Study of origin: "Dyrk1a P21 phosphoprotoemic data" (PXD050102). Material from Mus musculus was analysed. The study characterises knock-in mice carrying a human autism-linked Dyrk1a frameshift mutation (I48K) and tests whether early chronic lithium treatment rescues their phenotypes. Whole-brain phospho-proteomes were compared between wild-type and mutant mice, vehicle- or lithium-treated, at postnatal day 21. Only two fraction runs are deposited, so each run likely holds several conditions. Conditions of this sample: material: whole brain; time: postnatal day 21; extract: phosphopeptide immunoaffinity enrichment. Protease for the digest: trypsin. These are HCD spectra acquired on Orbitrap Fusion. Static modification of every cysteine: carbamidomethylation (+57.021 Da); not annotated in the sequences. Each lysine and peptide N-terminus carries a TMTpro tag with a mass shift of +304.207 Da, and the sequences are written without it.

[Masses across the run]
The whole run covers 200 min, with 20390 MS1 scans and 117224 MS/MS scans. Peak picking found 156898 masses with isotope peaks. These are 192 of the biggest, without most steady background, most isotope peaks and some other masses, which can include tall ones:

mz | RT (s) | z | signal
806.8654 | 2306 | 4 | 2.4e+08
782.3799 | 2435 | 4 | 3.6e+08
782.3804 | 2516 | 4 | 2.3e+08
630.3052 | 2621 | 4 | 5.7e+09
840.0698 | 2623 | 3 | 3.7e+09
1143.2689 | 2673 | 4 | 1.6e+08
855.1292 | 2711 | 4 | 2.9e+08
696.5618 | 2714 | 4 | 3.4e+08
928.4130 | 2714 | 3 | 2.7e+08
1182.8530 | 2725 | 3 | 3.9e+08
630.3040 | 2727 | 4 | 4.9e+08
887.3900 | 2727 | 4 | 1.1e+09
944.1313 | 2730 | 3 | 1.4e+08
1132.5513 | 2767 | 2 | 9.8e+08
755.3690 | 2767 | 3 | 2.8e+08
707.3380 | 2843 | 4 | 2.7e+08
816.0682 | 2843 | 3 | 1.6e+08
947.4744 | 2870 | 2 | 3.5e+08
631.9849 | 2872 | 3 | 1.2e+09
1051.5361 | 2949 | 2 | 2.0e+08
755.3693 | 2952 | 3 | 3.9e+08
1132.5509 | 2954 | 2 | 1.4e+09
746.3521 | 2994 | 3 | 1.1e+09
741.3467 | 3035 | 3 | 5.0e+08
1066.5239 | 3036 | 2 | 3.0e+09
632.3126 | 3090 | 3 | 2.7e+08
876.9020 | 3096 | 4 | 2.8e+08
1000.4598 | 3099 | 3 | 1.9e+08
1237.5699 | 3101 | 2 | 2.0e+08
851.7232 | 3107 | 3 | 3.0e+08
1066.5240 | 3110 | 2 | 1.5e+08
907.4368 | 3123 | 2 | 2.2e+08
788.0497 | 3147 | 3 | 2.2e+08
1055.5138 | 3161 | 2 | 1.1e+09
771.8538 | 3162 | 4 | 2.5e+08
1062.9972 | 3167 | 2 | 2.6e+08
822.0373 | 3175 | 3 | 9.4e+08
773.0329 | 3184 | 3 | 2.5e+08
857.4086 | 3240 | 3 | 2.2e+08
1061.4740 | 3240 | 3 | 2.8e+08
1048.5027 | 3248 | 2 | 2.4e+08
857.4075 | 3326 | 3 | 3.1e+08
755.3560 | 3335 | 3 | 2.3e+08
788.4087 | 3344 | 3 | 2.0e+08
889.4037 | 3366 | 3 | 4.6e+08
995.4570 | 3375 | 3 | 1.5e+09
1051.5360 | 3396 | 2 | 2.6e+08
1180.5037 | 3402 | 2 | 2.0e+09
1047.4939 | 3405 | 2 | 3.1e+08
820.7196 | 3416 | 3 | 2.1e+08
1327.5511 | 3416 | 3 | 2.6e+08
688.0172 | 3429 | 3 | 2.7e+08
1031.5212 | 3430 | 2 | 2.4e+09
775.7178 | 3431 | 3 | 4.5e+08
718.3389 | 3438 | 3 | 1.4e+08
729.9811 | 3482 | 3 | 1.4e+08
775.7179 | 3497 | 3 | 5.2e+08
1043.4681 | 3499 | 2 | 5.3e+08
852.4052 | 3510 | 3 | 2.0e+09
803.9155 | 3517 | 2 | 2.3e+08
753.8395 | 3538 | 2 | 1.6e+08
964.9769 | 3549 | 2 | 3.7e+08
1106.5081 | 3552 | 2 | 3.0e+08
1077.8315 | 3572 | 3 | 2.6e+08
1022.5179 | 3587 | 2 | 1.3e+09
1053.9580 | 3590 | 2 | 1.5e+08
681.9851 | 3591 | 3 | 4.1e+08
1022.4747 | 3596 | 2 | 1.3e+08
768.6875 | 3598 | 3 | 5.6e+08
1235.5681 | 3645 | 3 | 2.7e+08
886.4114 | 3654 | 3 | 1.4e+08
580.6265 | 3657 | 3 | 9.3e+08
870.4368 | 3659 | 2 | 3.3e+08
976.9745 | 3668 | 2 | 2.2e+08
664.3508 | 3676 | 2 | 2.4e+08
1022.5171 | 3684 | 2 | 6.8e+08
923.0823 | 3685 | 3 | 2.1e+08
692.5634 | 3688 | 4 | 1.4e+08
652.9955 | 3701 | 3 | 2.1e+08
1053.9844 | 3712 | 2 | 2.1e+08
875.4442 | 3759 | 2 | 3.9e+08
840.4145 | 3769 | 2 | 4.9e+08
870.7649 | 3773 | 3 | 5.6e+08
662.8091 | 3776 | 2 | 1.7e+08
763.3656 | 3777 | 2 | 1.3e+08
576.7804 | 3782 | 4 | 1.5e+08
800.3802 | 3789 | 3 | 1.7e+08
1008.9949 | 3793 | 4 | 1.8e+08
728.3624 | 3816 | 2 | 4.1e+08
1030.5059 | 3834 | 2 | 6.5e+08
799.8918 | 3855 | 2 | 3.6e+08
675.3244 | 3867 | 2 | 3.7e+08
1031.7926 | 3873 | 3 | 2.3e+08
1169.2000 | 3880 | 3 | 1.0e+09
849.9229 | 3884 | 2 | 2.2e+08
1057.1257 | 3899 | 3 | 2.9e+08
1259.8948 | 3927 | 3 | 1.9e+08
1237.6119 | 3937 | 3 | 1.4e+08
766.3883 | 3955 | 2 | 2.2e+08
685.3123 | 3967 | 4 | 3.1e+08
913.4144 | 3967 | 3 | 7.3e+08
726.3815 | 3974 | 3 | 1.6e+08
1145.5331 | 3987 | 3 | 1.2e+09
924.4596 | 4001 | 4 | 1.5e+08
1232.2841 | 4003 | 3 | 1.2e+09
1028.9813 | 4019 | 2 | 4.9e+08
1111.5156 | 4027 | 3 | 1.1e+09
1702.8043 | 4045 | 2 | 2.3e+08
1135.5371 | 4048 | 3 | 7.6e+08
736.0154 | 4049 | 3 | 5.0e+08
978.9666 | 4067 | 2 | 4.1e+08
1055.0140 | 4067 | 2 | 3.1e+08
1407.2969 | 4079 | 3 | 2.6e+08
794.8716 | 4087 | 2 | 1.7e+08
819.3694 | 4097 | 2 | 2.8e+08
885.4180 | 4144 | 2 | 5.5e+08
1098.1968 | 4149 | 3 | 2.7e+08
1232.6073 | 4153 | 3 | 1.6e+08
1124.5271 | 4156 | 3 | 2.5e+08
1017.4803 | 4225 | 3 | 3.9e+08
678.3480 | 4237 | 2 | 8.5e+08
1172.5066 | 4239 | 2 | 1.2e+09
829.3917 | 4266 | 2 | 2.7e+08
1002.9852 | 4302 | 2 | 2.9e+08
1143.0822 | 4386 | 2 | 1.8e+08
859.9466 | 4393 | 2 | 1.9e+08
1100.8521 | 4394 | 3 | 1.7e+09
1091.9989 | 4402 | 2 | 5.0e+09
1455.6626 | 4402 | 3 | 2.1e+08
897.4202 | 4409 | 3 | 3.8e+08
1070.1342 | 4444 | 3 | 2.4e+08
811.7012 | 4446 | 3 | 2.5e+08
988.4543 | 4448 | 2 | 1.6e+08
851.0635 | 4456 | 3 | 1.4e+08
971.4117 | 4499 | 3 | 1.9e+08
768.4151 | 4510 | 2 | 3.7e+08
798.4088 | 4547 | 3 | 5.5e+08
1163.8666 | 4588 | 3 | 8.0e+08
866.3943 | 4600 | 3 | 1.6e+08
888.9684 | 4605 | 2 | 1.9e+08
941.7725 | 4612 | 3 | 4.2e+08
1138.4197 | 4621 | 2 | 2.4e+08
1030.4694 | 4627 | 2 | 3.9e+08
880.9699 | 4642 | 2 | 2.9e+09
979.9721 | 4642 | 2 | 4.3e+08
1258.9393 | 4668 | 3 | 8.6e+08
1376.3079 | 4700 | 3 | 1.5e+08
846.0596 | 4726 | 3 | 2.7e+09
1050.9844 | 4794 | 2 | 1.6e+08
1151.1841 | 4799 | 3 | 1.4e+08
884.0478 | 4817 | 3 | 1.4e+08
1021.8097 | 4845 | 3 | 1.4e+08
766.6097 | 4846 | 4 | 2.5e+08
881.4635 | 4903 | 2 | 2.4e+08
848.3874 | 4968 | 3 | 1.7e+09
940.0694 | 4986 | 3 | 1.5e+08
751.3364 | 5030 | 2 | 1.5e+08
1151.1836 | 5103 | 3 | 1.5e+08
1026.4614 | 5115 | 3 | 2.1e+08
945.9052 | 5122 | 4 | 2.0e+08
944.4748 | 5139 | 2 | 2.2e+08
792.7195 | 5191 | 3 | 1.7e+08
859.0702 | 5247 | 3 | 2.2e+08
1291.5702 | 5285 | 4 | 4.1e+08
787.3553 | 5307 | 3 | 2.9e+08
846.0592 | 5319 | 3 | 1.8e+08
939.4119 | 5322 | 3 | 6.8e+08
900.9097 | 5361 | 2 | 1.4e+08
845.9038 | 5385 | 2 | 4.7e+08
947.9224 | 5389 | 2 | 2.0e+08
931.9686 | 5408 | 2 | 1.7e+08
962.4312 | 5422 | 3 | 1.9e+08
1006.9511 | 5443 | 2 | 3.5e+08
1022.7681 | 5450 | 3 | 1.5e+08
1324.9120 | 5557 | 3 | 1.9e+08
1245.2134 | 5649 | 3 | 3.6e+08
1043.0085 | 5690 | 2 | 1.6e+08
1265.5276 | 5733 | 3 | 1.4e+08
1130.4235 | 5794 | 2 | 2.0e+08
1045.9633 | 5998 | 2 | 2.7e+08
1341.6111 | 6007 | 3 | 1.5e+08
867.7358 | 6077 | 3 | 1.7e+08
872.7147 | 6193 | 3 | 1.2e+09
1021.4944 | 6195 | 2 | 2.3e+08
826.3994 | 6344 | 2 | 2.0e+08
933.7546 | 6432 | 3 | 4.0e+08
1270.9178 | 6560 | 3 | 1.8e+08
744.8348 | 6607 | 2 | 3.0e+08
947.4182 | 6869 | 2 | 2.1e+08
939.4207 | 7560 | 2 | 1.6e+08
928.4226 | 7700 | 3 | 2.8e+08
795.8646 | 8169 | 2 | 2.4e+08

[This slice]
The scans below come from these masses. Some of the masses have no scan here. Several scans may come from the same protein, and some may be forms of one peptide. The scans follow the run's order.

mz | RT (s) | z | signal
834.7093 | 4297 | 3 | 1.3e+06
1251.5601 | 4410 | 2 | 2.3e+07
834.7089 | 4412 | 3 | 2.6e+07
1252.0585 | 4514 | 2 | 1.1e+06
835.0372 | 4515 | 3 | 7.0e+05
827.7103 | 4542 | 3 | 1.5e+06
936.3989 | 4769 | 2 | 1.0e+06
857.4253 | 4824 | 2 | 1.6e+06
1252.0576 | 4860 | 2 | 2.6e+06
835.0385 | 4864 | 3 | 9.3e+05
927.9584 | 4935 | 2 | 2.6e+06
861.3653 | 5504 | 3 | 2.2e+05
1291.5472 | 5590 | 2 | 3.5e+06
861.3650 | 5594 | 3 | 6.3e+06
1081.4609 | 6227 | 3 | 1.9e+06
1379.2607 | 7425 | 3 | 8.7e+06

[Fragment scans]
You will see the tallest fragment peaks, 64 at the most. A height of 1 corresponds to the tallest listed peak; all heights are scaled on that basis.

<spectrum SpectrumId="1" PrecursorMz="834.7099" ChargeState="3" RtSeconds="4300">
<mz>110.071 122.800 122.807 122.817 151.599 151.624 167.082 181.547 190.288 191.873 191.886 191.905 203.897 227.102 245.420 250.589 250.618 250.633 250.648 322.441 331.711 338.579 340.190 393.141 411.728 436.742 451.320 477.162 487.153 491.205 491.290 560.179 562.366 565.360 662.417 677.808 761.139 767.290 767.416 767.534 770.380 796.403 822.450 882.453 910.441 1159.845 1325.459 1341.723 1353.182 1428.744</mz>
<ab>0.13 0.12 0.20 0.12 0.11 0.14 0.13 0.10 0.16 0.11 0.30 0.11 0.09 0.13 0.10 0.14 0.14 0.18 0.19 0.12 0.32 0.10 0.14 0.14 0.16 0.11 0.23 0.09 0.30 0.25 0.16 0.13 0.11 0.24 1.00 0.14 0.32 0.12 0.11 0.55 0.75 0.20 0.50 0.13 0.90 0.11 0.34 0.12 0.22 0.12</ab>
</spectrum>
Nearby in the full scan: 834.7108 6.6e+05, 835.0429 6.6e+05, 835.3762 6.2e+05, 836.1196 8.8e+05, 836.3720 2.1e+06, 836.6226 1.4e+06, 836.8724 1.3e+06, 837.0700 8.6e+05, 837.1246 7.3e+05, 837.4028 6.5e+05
Possible sequences:
#1 SETSSNPS[Phospho]S[Phospho]PEICPNK (confidence 90%)
Source protein: Rap1 GTPase-activating protein 2 (Rap1gap2, Q5SVL6)
Fragment matches:
ion	m/z
y(3)++	331.711
int. PEI	340.190
y(4)++	411.728
y(1)	451.320
y(2)	565.360
y(3)	662.417
b(5)	796.403
y(4)	822.450
a(6)	882.453
b(6)	910.441

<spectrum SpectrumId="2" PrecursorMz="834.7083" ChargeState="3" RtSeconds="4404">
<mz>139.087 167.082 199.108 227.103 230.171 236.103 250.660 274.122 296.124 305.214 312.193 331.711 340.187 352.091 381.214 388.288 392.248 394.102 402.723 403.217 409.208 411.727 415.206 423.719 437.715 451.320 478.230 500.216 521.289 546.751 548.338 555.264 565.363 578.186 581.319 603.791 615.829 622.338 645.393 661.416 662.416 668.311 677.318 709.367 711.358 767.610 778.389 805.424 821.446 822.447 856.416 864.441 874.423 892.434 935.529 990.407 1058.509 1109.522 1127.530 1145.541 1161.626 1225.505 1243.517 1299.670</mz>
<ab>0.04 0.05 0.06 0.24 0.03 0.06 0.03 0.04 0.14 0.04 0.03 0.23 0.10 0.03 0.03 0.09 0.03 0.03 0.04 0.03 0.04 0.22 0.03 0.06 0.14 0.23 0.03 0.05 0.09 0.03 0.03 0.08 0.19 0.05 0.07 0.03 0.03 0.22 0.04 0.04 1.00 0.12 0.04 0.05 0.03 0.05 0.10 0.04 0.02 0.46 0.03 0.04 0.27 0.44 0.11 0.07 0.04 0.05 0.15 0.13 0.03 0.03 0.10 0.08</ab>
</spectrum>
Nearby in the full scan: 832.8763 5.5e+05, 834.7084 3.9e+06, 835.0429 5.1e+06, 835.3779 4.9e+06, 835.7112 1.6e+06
Same precursor as scan 1, but 2 min later. A modification may sit on another residue here, which would move the fragments between the two sites. The peaks in common include scan 1's y(1), y(2), y(3), y(3)++, y(4) and y(4)++.
Possible sequences:
#1 SETSS[Phospho]NPSS[Phospho]PEICPNK (confidence 90%)
#2 SETSS[Phospho]NPS[Phospho]SPEICPNK (confidence 5%)
The doubt is over which residue is modified.
Source protein: Rap1 GTPase-activating protein 2 (Rap1gap2, Q5SVL6)
Fragment matches for the leading candidate:
ion	m/z
int. PE-CO	199.108
int. PE	227.103
int. IC	274.122
whole tag	305.214
y(3)++	331.711
int. PEI	340.187
int. PSS[Phospho]	352.091
b(1)	392.248
int. S[Phospho]PE	394.102
y(4)-NH3++	403.217
y(4)++	411.727
y(1)	451.320
int. PEIC	500.216
b(2)	521.289
y(2)-NH3	548.338
y(2)	565.363
int. PSS[Phospho]PE	578.186
y(7)++	581.319
y(8)-H3PO4++	615.829
b(3)	622.338
y(3)-NH3	645.393
y(3)	662.416
b(4)	709.367
b(5)-H3PO4	778.389
y(4)-NH3	805.424
y(4)	822.447
b(6)-H3PO4	892.434
y(5)	935.529
b(6)	990.407
y(7)	1161.626
b(9)-H3PO4	1243.517

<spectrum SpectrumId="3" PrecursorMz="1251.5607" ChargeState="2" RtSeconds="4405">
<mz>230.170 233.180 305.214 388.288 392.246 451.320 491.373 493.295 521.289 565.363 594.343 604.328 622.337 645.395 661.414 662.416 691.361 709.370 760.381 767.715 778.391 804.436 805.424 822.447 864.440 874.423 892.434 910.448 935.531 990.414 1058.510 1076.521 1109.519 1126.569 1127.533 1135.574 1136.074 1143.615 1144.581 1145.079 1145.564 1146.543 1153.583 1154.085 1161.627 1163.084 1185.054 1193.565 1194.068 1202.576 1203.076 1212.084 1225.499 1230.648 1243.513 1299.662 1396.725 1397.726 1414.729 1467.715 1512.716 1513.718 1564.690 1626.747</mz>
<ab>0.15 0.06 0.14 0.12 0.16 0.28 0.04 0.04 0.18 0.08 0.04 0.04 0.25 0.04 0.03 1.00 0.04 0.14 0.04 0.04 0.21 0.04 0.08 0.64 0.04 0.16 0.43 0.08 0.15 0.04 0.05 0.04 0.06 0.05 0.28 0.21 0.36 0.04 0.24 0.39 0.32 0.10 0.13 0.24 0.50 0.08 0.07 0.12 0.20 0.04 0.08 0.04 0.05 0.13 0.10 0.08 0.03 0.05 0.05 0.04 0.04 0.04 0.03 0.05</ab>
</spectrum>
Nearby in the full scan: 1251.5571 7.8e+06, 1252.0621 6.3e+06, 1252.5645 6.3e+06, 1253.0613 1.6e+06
The same neutral mass as scan 1, at another charge, but 2 min later. A modification may sit on another residue here, which would move the fragments between the two sites. Shared peaks include that scan's y(1), y(2), y(3) and y(4).
Possible sequences:
#1 SETSS[Phospho]NPSS[Phospho]PEICPNK (confidence 95%)
Source protein: Rap1 GTPase-activating protein 2 (Rap1gap2, Q5SVL6)
Fragment matches:
ion	m/z
whole tag	305.214
b(1)	392.246
y(1)	451.320
a(2)	493.295
b(2)	521.289
y(2)	565.363
a(3)	594.343
b(3)-H2O	604.328
b(3)	622.337
y(3)-NH3	645.395
y(3)	662.416
b(4)-H2O	691.361
b(4)	709.370
b(5)-H3PO4	778.391
y(4)-H2O	804.436
y(4)-NH3	805.424
y(4)	822.447
b(6)-H3PO4	892.434
y(5)	935.531
b(6)	990.414
b(8)-H3PO4	1076.521
y(7)-H2O	1143.615
y(7)	1161.627
parent-H3PO4++	1202.576
parent-H3PO4++ isotope	1203.076
y(8)-H3PO4	1230.648
b(9)-H3PO4	1243.513
y(10)-H3PO4	1414.729
y(10)	1512.716
y(10) isotope	1513.718
y(11)	1626.747

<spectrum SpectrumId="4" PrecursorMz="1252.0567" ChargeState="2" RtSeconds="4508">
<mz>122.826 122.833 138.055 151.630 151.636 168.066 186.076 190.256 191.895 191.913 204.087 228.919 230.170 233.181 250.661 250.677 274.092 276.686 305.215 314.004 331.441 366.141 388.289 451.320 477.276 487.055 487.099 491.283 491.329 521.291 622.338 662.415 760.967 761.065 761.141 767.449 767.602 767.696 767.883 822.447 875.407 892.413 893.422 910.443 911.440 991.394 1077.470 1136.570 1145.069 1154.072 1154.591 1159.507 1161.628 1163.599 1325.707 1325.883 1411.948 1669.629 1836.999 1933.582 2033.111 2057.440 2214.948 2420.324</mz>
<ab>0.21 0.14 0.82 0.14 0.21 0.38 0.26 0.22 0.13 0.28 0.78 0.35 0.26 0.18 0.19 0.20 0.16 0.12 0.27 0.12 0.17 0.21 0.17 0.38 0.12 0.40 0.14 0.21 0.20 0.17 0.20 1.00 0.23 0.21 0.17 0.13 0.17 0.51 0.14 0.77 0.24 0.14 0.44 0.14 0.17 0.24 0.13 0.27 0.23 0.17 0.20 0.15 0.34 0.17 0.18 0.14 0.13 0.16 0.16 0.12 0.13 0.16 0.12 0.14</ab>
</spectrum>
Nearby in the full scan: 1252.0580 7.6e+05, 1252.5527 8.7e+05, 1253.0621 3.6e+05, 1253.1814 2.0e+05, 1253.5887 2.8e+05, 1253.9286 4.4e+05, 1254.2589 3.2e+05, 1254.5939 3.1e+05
Possible sequences:
#1 SETSSNPS[Phospho]S[Phospho]PEICPNK at M+1 (confidence 70%)
#2 SETSSN[Deamidated]PS[Phospho]S[Phospho]PEICPNK (confidence 10%)
The extra dalton could be deamidation or an isotope peak.
Source protein: Rap1 GTPase-activating protein 2 (Rap1gap2, Q5SVL6), if the peptide is right
Fragment matches for the leading candidate:
ion	m/z
whole tag	305.215
y(1)	451.320
b(2)	521.291
b(3)	622.338
y(3)	662.415
y(4)	822.447
b(6)-NH3	893.422
b(6)	910.443
b(6) isotope	911.440
y(7)	1161.628

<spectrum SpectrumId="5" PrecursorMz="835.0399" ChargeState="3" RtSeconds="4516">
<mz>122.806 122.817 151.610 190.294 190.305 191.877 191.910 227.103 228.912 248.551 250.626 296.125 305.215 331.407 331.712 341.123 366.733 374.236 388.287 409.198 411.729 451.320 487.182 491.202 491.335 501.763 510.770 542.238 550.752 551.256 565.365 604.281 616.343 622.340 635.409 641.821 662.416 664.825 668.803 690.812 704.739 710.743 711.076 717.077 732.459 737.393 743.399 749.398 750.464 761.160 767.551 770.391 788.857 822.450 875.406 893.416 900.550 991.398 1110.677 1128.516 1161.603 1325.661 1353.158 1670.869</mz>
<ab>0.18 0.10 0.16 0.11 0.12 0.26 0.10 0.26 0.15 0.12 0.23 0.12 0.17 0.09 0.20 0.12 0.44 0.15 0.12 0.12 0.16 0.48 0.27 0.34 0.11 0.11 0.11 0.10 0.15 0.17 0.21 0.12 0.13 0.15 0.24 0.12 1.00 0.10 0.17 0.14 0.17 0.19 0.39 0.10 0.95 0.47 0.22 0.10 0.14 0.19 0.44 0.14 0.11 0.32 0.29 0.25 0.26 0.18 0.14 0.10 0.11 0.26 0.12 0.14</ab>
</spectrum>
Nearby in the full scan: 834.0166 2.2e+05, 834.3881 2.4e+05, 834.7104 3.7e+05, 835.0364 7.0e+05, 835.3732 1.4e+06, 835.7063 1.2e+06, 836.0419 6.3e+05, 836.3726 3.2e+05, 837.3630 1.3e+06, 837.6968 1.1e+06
Relative to scan 1, the neutral mass is about 0.99 Da heavier. Recurring here: scan 1's y(1), y(2), y(3), y(3)++, y(4) and y(4)++.
Possible sequences:
#1 SETS[Phospho]SN[Deamidated]PSS[Phospho]PEICPNK (confidence 75%)
Source protein: Rap1 GTPase-activating protein 2 (Rap1gap2, Q5SVL6), if the peptide is right
Fragment matches:
ion	m/z
whole tag	305.215
y(3)++	331.712
y(4)++	411.729
y(1)	451.320
y(2)	565.365
b(3)	622.340
y(3)	662.416
y(8)++	664.825
y(4)	822.450
b(6)-H3PO4	893.416
b(6)	991.398

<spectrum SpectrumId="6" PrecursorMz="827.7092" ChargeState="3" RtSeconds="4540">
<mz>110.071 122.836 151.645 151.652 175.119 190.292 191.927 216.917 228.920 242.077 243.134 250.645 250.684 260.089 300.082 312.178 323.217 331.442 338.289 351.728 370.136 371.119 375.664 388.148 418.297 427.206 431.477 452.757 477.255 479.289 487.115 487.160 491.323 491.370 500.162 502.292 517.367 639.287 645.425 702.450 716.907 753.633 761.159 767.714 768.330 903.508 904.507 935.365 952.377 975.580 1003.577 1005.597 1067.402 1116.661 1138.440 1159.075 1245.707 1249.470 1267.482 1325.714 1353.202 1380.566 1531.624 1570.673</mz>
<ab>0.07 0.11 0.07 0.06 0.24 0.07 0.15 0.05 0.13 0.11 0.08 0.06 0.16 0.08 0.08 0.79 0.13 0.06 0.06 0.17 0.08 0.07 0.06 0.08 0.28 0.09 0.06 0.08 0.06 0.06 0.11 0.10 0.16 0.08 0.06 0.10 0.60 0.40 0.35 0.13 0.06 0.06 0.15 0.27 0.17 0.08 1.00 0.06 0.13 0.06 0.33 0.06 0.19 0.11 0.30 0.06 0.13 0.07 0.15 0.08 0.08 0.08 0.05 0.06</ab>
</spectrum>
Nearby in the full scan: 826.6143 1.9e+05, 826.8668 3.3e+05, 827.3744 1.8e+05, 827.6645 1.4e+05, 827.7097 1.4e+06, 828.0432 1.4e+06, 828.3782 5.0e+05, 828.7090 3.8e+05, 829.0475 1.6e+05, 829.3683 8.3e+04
Possible sequences:
#1 IVQGSDVLEADS[Phospho]DEPDDHR (confidence 99%)
Source protein: Probable helicase senataxin (Setx, A2AKX3)
Fragment matches:
ion	m/z
immonium H	110.071
y(1)	175.119
int. GSD-H2O	242.077
int. LE	243.134
int. GSD	260.089
y(2)	312.178
y(6)-H2O++	375.664
int. QGSD	388.148
b(1)	418.297
y(3)	427.206
b(2)	517.367
y(5)	639.287
b(3)	645.425
b(4)	702.450
y(6)	768.330
b(6)	904.507
y(8)-H3PO4	952.377
a(7)	975.580
b(7)	1003.577
y(9)-H3PO4	1067.402
b(8)	1116.661
y(10)-H3PO4	1138.440
b(9)	1245.707
y(11)-H3PO4	1267.482
y(12)-H3PO4	1380.566

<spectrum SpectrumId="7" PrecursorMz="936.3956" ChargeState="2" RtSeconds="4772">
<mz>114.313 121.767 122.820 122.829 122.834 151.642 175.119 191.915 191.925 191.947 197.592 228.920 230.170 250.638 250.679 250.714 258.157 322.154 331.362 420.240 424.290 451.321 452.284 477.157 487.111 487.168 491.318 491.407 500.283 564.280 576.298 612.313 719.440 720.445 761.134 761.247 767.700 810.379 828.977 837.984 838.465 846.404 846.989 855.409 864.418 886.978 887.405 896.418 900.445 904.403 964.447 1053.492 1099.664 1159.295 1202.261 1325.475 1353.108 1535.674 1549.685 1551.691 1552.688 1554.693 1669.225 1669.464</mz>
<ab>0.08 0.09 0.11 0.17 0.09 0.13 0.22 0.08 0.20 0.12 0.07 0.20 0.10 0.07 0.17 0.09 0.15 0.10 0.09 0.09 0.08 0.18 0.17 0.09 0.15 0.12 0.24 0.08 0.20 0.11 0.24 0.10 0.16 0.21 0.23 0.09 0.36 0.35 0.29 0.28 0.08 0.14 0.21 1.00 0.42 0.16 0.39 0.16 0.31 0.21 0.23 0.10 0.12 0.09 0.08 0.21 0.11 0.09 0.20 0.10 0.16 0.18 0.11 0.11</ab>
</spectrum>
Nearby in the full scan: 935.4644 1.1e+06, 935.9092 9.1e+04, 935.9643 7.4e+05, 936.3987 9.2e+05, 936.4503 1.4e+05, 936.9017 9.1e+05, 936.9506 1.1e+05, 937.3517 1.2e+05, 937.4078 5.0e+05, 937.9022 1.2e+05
Possible sequences:
#1 FCES[Phospho]PTSDLEM[Oxidation]R (confidence 99%)
Source protein: Zinc finger protein 608 (Znf608, Q56A10)
Fragment matches:
ion	m/z
y(1)	175.119
y(2)-CH4SO	258.157
y(2)	322.154
a(1)	424.290
b(1)	452.284
y(4)-CH4SO	500.283
y(4)	564.280
b(2)	612.313
b(4)-H3PO4	810.379
parent-H3PO4++	887.405
y(8)-CH4SO	900.445
parent-CH4SO++	904.403
y(8)	964.447

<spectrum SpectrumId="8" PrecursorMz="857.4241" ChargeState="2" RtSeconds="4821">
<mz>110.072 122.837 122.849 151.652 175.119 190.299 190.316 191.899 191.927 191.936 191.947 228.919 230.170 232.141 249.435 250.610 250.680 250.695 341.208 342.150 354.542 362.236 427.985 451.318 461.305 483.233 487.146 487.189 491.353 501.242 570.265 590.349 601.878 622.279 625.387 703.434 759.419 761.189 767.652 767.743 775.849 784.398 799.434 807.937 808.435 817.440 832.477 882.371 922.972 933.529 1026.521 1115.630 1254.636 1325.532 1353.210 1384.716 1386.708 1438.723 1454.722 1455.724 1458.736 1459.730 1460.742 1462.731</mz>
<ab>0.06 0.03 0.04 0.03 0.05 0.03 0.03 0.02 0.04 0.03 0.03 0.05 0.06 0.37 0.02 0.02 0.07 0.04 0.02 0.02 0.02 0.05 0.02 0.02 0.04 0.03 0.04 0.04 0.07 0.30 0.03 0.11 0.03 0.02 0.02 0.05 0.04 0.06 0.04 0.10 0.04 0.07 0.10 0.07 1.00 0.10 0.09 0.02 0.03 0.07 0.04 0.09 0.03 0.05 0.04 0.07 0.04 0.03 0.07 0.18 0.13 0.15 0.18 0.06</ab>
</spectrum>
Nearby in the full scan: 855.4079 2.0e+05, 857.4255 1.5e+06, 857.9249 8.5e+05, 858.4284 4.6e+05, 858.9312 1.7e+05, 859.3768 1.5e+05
Possible sequences:
#1 GVEIETIS[Phospho]PGDGR (confidence 99%)
Source protein: Peptidyl-prolyl cis-trans isomerase FKBP1B (Fkbp1b, Q9Z2I2)
Fragment matches:
ion	m/z
y(1)	175.119
y(2)	232.141
b(1)	362.236
b(2)	461.305
y(5)-H2O	483.233
y(5)	501.242
y(6)-H3PO4	570.265
b(3)	590.349
b(4)	703.434
y(8)-H3PO4	784.398
parent-H3PO4++	808.435
b(5)	832.477
y(8)	882.371
b(6)	933.529
y(10)-H3PO4	1026.521
b(8)-H3PO4	1115.630
y(12)-H3PO4	1254.636

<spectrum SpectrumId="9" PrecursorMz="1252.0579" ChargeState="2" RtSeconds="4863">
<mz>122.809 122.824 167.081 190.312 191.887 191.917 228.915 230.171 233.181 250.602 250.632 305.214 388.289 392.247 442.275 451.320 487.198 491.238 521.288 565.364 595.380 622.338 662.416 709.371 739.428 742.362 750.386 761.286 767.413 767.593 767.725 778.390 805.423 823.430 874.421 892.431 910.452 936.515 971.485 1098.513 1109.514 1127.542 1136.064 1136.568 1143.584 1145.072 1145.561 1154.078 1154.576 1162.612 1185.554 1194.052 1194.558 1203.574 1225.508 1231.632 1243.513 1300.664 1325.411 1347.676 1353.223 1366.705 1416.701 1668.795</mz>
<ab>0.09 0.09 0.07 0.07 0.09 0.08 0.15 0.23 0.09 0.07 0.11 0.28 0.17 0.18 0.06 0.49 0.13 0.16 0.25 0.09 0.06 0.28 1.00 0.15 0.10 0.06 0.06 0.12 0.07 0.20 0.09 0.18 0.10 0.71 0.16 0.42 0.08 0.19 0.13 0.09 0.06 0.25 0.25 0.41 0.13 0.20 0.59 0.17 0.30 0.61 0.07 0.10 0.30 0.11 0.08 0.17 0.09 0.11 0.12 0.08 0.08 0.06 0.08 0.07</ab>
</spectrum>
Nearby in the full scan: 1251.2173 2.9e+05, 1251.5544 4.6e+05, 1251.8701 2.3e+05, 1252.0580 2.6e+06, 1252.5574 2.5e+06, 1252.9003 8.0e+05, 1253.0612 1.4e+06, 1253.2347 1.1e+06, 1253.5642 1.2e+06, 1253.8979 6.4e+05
Against scan 1, the neutral mass is about 0.99 Da heavier. Shared peaks include scan 1's b(6) and y(1). Shifted by that mass: that scan's y(4) to 823.430.
Possible sequences:
#1 SETSSNPS[Phospho]S[Phospho]PEICPN[Deamidated]K (confidence 90%)
Source protein: Rap1 GTPase-activating protein 2 (Rap1gap2, Q5SVL6)
Fragment matches:
ion	m/z
whole tag	305.214
b(1)	392.247
y(1)	451.320
b(2)	521.288
b(3)	622.338
b(4)	709.371
b(5)-H2O	778.390
y(4)-H2O	805.423
y(4)	823.430
b(6)-H2O	892.431
b(6)	910.452
y(5)	936.515
y(7)	1162.612
y(8)-H3PO4	1231.632
b(9)-H3PO4	1243.513

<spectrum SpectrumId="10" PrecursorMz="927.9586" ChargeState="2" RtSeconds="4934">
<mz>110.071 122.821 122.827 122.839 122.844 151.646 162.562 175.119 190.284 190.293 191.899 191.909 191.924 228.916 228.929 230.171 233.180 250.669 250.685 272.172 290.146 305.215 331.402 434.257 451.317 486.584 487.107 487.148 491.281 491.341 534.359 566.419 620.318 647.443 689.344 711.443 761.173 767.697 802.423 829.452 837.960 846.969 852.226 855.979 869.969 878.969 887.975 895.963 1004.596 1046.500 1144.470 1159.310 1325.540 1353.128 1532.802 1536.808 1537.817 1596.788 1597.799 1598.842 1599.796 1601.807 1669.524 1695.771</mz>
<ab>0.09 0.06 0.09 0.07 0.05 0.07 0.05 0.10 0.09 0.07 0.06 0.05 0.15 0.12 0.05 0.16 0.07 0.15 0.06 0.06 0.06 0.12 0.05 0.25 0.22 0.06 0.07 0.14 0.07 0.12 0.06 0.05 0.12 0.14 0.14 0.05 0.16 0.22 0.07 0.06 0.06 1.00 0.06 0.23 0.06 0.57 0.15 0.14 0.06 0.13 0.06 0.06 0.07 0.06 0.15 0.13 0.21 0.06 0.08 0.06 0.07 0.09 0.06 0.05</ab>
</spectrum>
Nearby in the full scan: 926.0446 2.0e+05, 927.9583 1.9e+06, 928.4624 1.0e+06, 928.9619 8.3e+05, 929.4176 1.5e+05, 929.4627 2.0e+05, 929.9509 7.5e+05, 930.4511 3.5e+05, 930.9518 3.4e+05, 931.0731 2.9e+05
Possible sequences:
#1 EGES[Phospho]LEDLM[Oxidation]K (confidence 85%)
Source protein: Plastin-2 (Lcp1, Q61233)
Fragment matches:
ion	m/z
whole tag	305.215
b(1)	434.257
y(1)	451.317
b(2)	491.281
y(2)-CH4SO	534.359
b(3)	620.318
y(3)-CH4SO	647.443
b(4)-H3PO4	689.344
y(3)	711.443
b(5)-H3PO4	802.423
parent-H3PO4++	878.969
y(6)-CH4SO	1004.596
b(7)-H3PO4	1046.500
b(7)	1144.470

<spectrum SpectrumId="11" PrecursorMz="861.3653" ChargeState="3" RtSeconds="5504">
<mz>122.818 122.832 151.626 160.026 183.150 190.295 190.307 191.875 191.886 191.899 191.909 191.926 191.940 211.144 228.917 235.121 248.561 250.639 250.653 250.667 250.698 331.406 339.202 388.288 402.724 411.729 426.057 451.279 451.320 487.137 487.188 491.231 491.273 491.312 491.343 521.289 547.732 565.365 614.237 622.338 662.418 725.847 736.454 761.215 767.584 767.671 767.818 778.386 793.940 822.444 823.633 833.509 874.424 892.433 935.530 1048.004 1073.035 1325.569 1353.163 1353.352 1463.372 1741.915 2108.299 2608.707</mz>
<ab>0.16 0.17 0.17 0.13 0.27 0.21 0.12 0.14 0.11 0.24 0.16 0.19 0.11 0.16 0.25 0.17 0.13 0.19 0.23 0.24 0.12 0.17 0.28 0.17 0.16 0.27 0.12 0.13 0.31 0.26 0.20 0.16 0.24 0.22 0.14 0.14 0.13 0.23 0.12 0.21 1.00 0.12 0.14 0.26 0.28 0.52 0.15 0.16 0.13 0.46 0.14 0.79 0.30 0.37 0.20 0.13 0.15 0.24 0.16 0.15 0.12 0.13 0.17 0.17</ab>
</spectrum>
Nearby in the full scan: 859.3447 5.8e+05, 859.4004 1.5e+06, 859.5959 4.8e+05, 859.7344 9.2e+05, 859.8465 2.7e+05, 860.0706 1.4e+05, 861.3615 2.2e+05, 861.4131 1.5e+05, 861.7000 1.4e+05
Possible sequences:
#1 SETSS[Phospho]NPS[Phospho]S[Phospho]PEICPNK (confidence 45%)
#2 SETS[Phospho]SNPS[Phospho]S[Phospho]PEICPNK (confidence 45%)
The doubt is over which residue is modified.
Source protein: Rap1 GTPase-activating protein 2 (Rap1gap2, Q5SVL6)
Fragment matches for the leading candidate:
ion	m/z
y(4)++	411.729
y(1)	451.320
b(2)	521.289
y(2)	565.365
b(3)	622.338
y(3)	662.418
b(5)-H3PO4	778.386
y(4)	822.444
b(6)-H3PO4	892.433
y(5)	935.530

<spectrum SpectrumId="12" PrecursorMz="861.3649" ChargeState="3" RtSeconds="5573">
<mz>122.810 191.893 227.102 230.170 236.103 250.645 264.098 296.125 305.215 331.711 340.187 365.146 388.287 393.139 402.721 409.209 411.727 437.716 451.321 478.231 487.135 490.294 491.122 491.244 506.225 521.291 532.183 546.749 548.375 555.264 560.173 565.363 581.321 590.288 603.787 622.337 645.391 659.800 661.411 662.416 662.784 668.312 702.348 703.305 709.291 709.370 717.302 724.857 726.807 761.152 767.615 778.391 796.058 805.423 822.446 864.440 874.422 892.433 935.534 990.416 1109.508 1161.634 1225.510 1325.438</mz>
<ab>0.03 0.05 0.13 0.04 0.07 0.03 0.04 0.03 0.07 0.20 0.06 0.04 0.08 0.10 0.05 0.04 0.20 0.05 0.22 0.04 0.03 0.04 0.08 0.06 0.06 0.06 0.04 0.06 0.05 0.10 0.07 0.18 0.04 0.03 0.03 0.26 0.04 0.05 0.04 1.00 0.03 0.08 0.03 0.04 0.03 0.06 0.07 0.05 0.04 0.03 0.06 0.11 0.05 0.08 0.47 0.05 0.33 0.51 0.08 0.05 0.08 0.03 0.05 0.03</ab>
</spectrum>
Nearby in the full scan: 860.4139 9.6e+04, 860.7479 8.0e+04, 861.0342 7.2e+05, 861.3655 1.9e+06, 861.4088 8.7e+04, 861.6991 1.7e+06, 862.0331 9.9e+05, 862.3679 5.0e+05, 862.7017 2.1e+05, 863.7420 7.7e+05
Compared with scan 1, the neutral mass is about 79.97 Da heavier. Shared peaks include that scan's y(1), y(2), y(3), y(3)++, y(4) and y(4)++. Moved by the same mass: that scan's b(6) to 990.416.
Possible sequences:
#1 SETSS[Phospho]NPS[Phospho]S[Phospho]PEICPNK (confidence 95%)
Source protein: Rap1 GTPase-activating protein 2 (Rap1gap2, Q5SVL6)
Fragment matches:
ion	m/z
int. PE	227.102
whole tag	305.215
y(3)++	331.711
int. PEI	340.187
y(4)++	411.727
y(1)	451.321
b(2)	521.291
y(2)	565.363
y(7)++	581.321
b(3)	622.337
y(3)-NH3	645.391
y(3)	662.416
b(4)	709.370
b(5)-H3PO4	778.391
y(4)-NH3	805.423
y(4)	822.446
b(6)-H3PO4	892.433
y(5)	935.534
b(6)	990.416
y(7)	1161.634

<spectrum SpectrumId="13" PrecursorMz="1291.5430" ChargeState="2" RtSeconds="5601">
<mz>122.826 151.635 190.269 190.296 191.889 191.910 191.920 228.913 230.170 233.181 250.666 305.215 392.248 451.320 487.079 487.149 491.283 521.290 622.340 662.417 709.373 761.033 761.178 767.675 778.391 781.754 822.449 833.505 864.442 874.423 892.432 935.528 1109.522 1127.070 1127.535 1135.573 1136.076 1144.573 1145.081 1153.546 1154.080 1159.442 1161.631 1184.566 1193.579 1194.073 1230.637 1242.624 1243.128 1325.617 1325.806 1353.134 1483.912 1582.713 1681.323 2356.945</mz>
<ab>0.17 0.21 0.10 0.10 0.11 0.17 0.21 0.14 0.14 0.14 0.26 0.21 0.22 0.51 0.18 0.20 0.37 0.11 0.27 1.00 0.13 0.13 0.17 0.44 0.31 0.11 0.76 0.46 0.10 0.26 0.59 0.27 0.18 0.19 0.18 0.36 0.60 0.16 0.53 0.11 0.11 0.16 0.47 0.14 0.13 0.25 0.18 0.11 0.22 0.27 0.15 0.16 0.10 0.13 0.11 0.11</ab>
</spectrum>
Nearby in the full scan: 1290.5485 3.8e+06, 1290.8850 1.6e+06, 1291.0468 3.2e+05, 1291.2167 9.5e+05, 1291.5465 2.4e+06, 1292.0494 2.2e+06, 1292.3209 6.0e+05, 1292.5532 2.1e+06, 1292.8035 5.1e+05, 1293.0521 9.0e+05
Same neutral mass as scan 12, at another charge and at about the same time. Shared peaks include scan 12's b(2), b(3), b(4), y(1), y(3), y(4), y(5) and y(7).
Possible sequences:
#1 SETSS[Phospho]NPS[Phospho]S[Phospho]PEICPNK (confidence 95%)
Source protein: Rap1 GTPase-activating protein 2 (Rap1gap2, Q5SVL6)
Fragment matches:
ion	m/z
whole tag	305.215
b(1)	392.248
y(1)	451.320
b(2)	521.290
b(3)	622.340
y(3)	662.417
b(4)	709.373
b(5)-H3PO4	778.391
y(4)	822.449
b(6)-H3PO4	892.432
y(5)	935.528
y(7)	1161.631

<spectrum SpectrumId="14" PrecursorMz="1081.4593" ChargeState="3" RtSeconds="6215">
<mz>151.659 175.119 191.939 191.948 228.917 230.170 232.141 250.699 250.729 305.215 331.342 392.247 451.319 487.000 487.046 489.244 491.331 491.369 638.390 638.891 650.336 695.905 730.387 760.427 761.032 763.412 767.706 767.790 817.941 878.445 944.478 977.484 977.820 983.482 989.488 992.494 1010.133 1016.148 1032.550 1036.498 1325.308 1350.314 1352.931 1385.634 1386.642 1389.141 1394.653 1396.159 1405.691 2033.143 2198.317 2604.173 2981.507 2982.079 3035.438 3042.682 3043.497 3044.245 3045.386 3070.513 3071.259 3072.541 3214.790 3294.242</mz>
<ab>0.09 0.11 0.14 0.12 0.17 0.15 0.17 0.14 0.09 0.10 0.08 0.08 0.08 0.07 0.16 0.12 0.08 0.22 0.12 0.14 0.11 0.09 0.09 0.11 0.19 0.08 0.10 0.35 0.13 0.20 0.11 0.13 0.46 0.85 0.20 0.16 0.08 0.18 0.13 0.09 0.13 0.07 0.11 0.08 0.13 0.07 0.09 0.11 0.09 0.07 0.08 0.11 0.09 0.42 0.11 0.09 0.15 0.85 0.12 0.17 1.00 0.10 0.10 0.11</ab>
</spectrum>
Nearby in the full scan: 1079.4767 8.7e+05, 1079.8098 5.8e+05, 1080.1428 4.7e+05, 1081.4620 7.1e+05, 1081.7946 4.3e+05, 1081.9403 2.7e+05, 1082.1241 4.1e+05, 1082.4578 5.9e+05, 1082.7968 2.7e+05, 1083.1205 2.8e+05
Possible sequences:
#1 SEELDNS[Phospho]S[Phospho]S[Phospho]DDEDKLQIQEGR (confidence 90%)
Source protein: Probable helicase senataxin (Setx, A2AKX3)
Fragment matches:
ion	m/z
y(1)	175.119
y(2)	232.141
whole tag	305.215
b(1)	392.247
y(4)	489.244
y(8)++	638.390
y(8)++ isotope	638.891
b(3)	650.336
y(9)++	695.905
y(6)	730.387
y(10)++	760.427
b(4)	763.412
y(11)++	817.941
b(5)	878.445
b(6)	992.494

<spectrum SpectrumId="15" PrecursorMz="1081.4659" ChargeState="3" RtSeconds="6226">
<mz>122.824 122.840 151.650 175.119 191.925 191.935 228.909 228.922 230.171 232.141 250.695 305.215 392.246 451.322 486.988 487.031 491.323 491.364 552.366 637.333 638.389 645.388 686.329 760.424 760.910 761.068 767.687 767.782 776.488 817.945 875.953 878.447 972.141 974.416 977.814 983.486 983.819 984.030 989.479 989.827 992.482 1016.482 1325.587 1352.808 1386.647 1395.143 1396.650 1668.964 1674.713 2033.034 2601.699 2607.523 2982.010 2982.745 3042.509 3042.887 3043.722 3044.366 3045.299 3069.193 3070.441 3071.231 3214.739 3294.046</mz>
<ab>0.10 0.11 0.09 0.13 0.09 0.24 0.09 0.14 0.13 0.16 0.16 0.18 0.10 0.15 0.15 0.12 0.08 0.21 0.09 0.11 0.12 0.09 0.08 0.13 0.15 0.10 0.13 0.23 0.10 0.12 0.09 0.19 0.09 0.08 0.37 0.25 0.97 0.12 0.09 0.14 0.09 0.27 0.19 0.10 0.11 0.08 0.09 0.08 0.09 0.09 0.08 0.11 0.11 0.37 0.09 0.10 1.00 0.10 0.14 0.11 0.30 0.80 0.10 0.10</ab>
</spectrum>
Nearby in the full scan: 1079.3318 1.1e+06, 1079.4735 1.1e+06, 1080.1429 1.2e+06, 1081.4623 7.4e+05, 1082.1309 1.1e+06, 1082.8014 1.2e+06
The same precursor as scan 14 and at about the same time. Shared peaks include that scan's b(1), b(5), b(6), y(1), y(2), y(8)++, y(10)++ and y(11)++.
Possible sequences:
#1 SEELDNS[Phospho]S[Phospho]S[Phospho]DDEDKLQIQEGR (confidence 80%)
Source protein: Probable helicase senataxin (Setx, A2AKX3), if the peptide is right
Fragment matches:
ion	m/z
y(1)	175.119
y(2)	232.141
whole tag	305.215
b(1)	392.246
y(8)++	638.389
y(10)++	760.424
y(11)++	817.945
b(5)	878.447
b(6)	992.482

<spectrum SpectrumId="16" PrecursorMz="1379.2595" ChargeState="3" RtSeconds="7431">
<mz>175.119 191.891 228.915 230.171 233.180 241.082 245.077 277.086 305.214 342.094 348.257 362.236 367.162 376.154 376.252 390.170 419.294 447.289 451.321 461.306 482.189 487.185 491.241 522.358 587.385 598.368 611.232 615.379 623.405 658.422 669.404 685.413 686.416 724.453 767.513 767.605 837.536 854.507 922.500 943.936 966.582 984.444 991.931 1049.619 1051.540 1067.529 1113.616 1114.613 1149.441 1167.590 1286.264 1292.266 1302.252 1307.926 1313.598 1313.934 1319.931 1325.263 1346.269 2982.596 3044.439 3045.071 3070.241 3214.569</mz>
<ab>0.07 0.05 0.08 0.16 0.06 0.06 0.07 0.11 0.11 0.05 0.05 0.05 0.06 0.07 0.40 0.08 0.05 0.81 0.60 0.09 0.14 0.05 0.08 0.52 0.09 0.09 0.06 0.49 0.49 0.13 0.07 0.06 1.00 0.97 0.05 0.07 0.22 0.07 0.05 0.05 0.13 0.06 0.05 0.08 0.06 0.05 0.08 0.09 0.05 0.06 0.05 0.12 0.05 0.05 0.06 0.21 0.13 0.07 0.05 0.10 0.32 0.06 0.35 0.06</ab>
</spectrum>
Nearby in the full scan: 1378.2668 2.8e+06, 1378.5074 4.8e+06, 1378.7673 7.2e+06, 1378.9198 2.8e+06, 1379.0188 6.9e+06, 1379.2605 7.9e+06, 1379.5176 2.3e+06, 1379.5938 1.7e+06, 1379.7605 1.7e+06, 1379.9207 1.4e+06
Possible sequences: no peptide assigned

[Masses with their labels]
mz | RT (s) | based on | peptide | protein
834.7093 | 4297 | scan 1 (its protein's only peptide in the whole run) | SETSSNPS[Phospho]S[Phospho]PEICPNK | Rap1gap2 (rests on one peptide)
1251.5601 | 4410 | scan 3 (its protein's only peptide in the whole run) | SETSS[Phospho]NPSS[Phospho]PEICPNK | Rap1gap2 (rests on one peptide)
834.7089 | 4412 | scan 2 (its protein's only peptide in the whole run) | SETSS[Phospho]NPSS[Phospho]PEICPNK (site uncertain) | Rap1gap2 (rests on one peptide)
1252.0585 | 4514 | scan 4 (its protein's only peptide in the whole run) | SETSSNPS[Phospho]S[Phospho]PEICPNK at M+1 (uncertain) | Rap1gap2, if the peptide is right (rests on one peptide)
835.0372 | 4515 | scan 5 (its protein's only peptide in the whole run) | SETS[Phospho]SN[Deamidated]PSS[Phospho]PEICPNK (uncertain) | Rap1gap2, if the peptide is right (rests on one peptide)
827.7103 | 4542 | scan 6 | IVQGSDVLEADS[Phospho]DEPDDHR | Setx
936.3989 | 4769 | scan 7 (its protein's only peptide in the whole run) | FCES[Phospho]PTSDLEM[Oxidation]R | Znf608 (rests on one peptide)
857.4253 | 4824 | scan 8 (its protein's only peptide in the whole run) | GVEIETIS[Phospho]PGDGR | Fkbp1b (rests on one peptide)
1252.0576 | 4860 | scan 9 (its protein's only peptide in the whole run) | SETSSNPS[Phospho]S[Phospho]PEICPN[Deamidated]K | Rap1gap2 (rests on one peptide)
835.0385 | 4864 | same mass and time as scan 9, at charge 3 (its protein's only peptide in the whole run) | SETSSNPS[Phospho]S[Phospho]PEICPN[Deamidated]K | Rap1gap2 (rests on one peptide)
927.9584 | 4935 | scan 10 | EGES[Phospho]LEDLM[Oxidation]K | Lcp1
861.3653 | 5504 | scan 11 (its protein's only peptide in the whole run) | SETSS[Phospho]NPS[Phospho]S[Phospho]PEICPNK (site uncertain) | Rap1gap2 (rests on one peptide)
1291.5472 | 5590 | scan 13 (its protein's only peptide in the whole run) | SETSS[Phospho]NPS[Phospho]S[Phospho]PEICPNK | Rap1gap2 (rests on one peptide)
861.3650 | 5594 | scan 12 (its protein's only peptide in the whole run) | SETSS[Phospho]NPS[Phospho]S[Phospho]PEICPNK | Rap1gap2 (rests on one peptide)
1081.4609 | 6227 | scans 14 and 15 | SEELDNS[Phospho]S[Phospho]S[Phospho]DDEDKLQIQEGR | Setx
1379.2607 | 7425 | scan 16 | no label | -

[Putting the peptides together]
- Scans 6 and 14: 2 peptides of Probable helicase senataxin (Setx, A2AKX3). These scans cover residues 864-884 and 1365-1383 of its 2646 residues. Scan 15 may belong here too.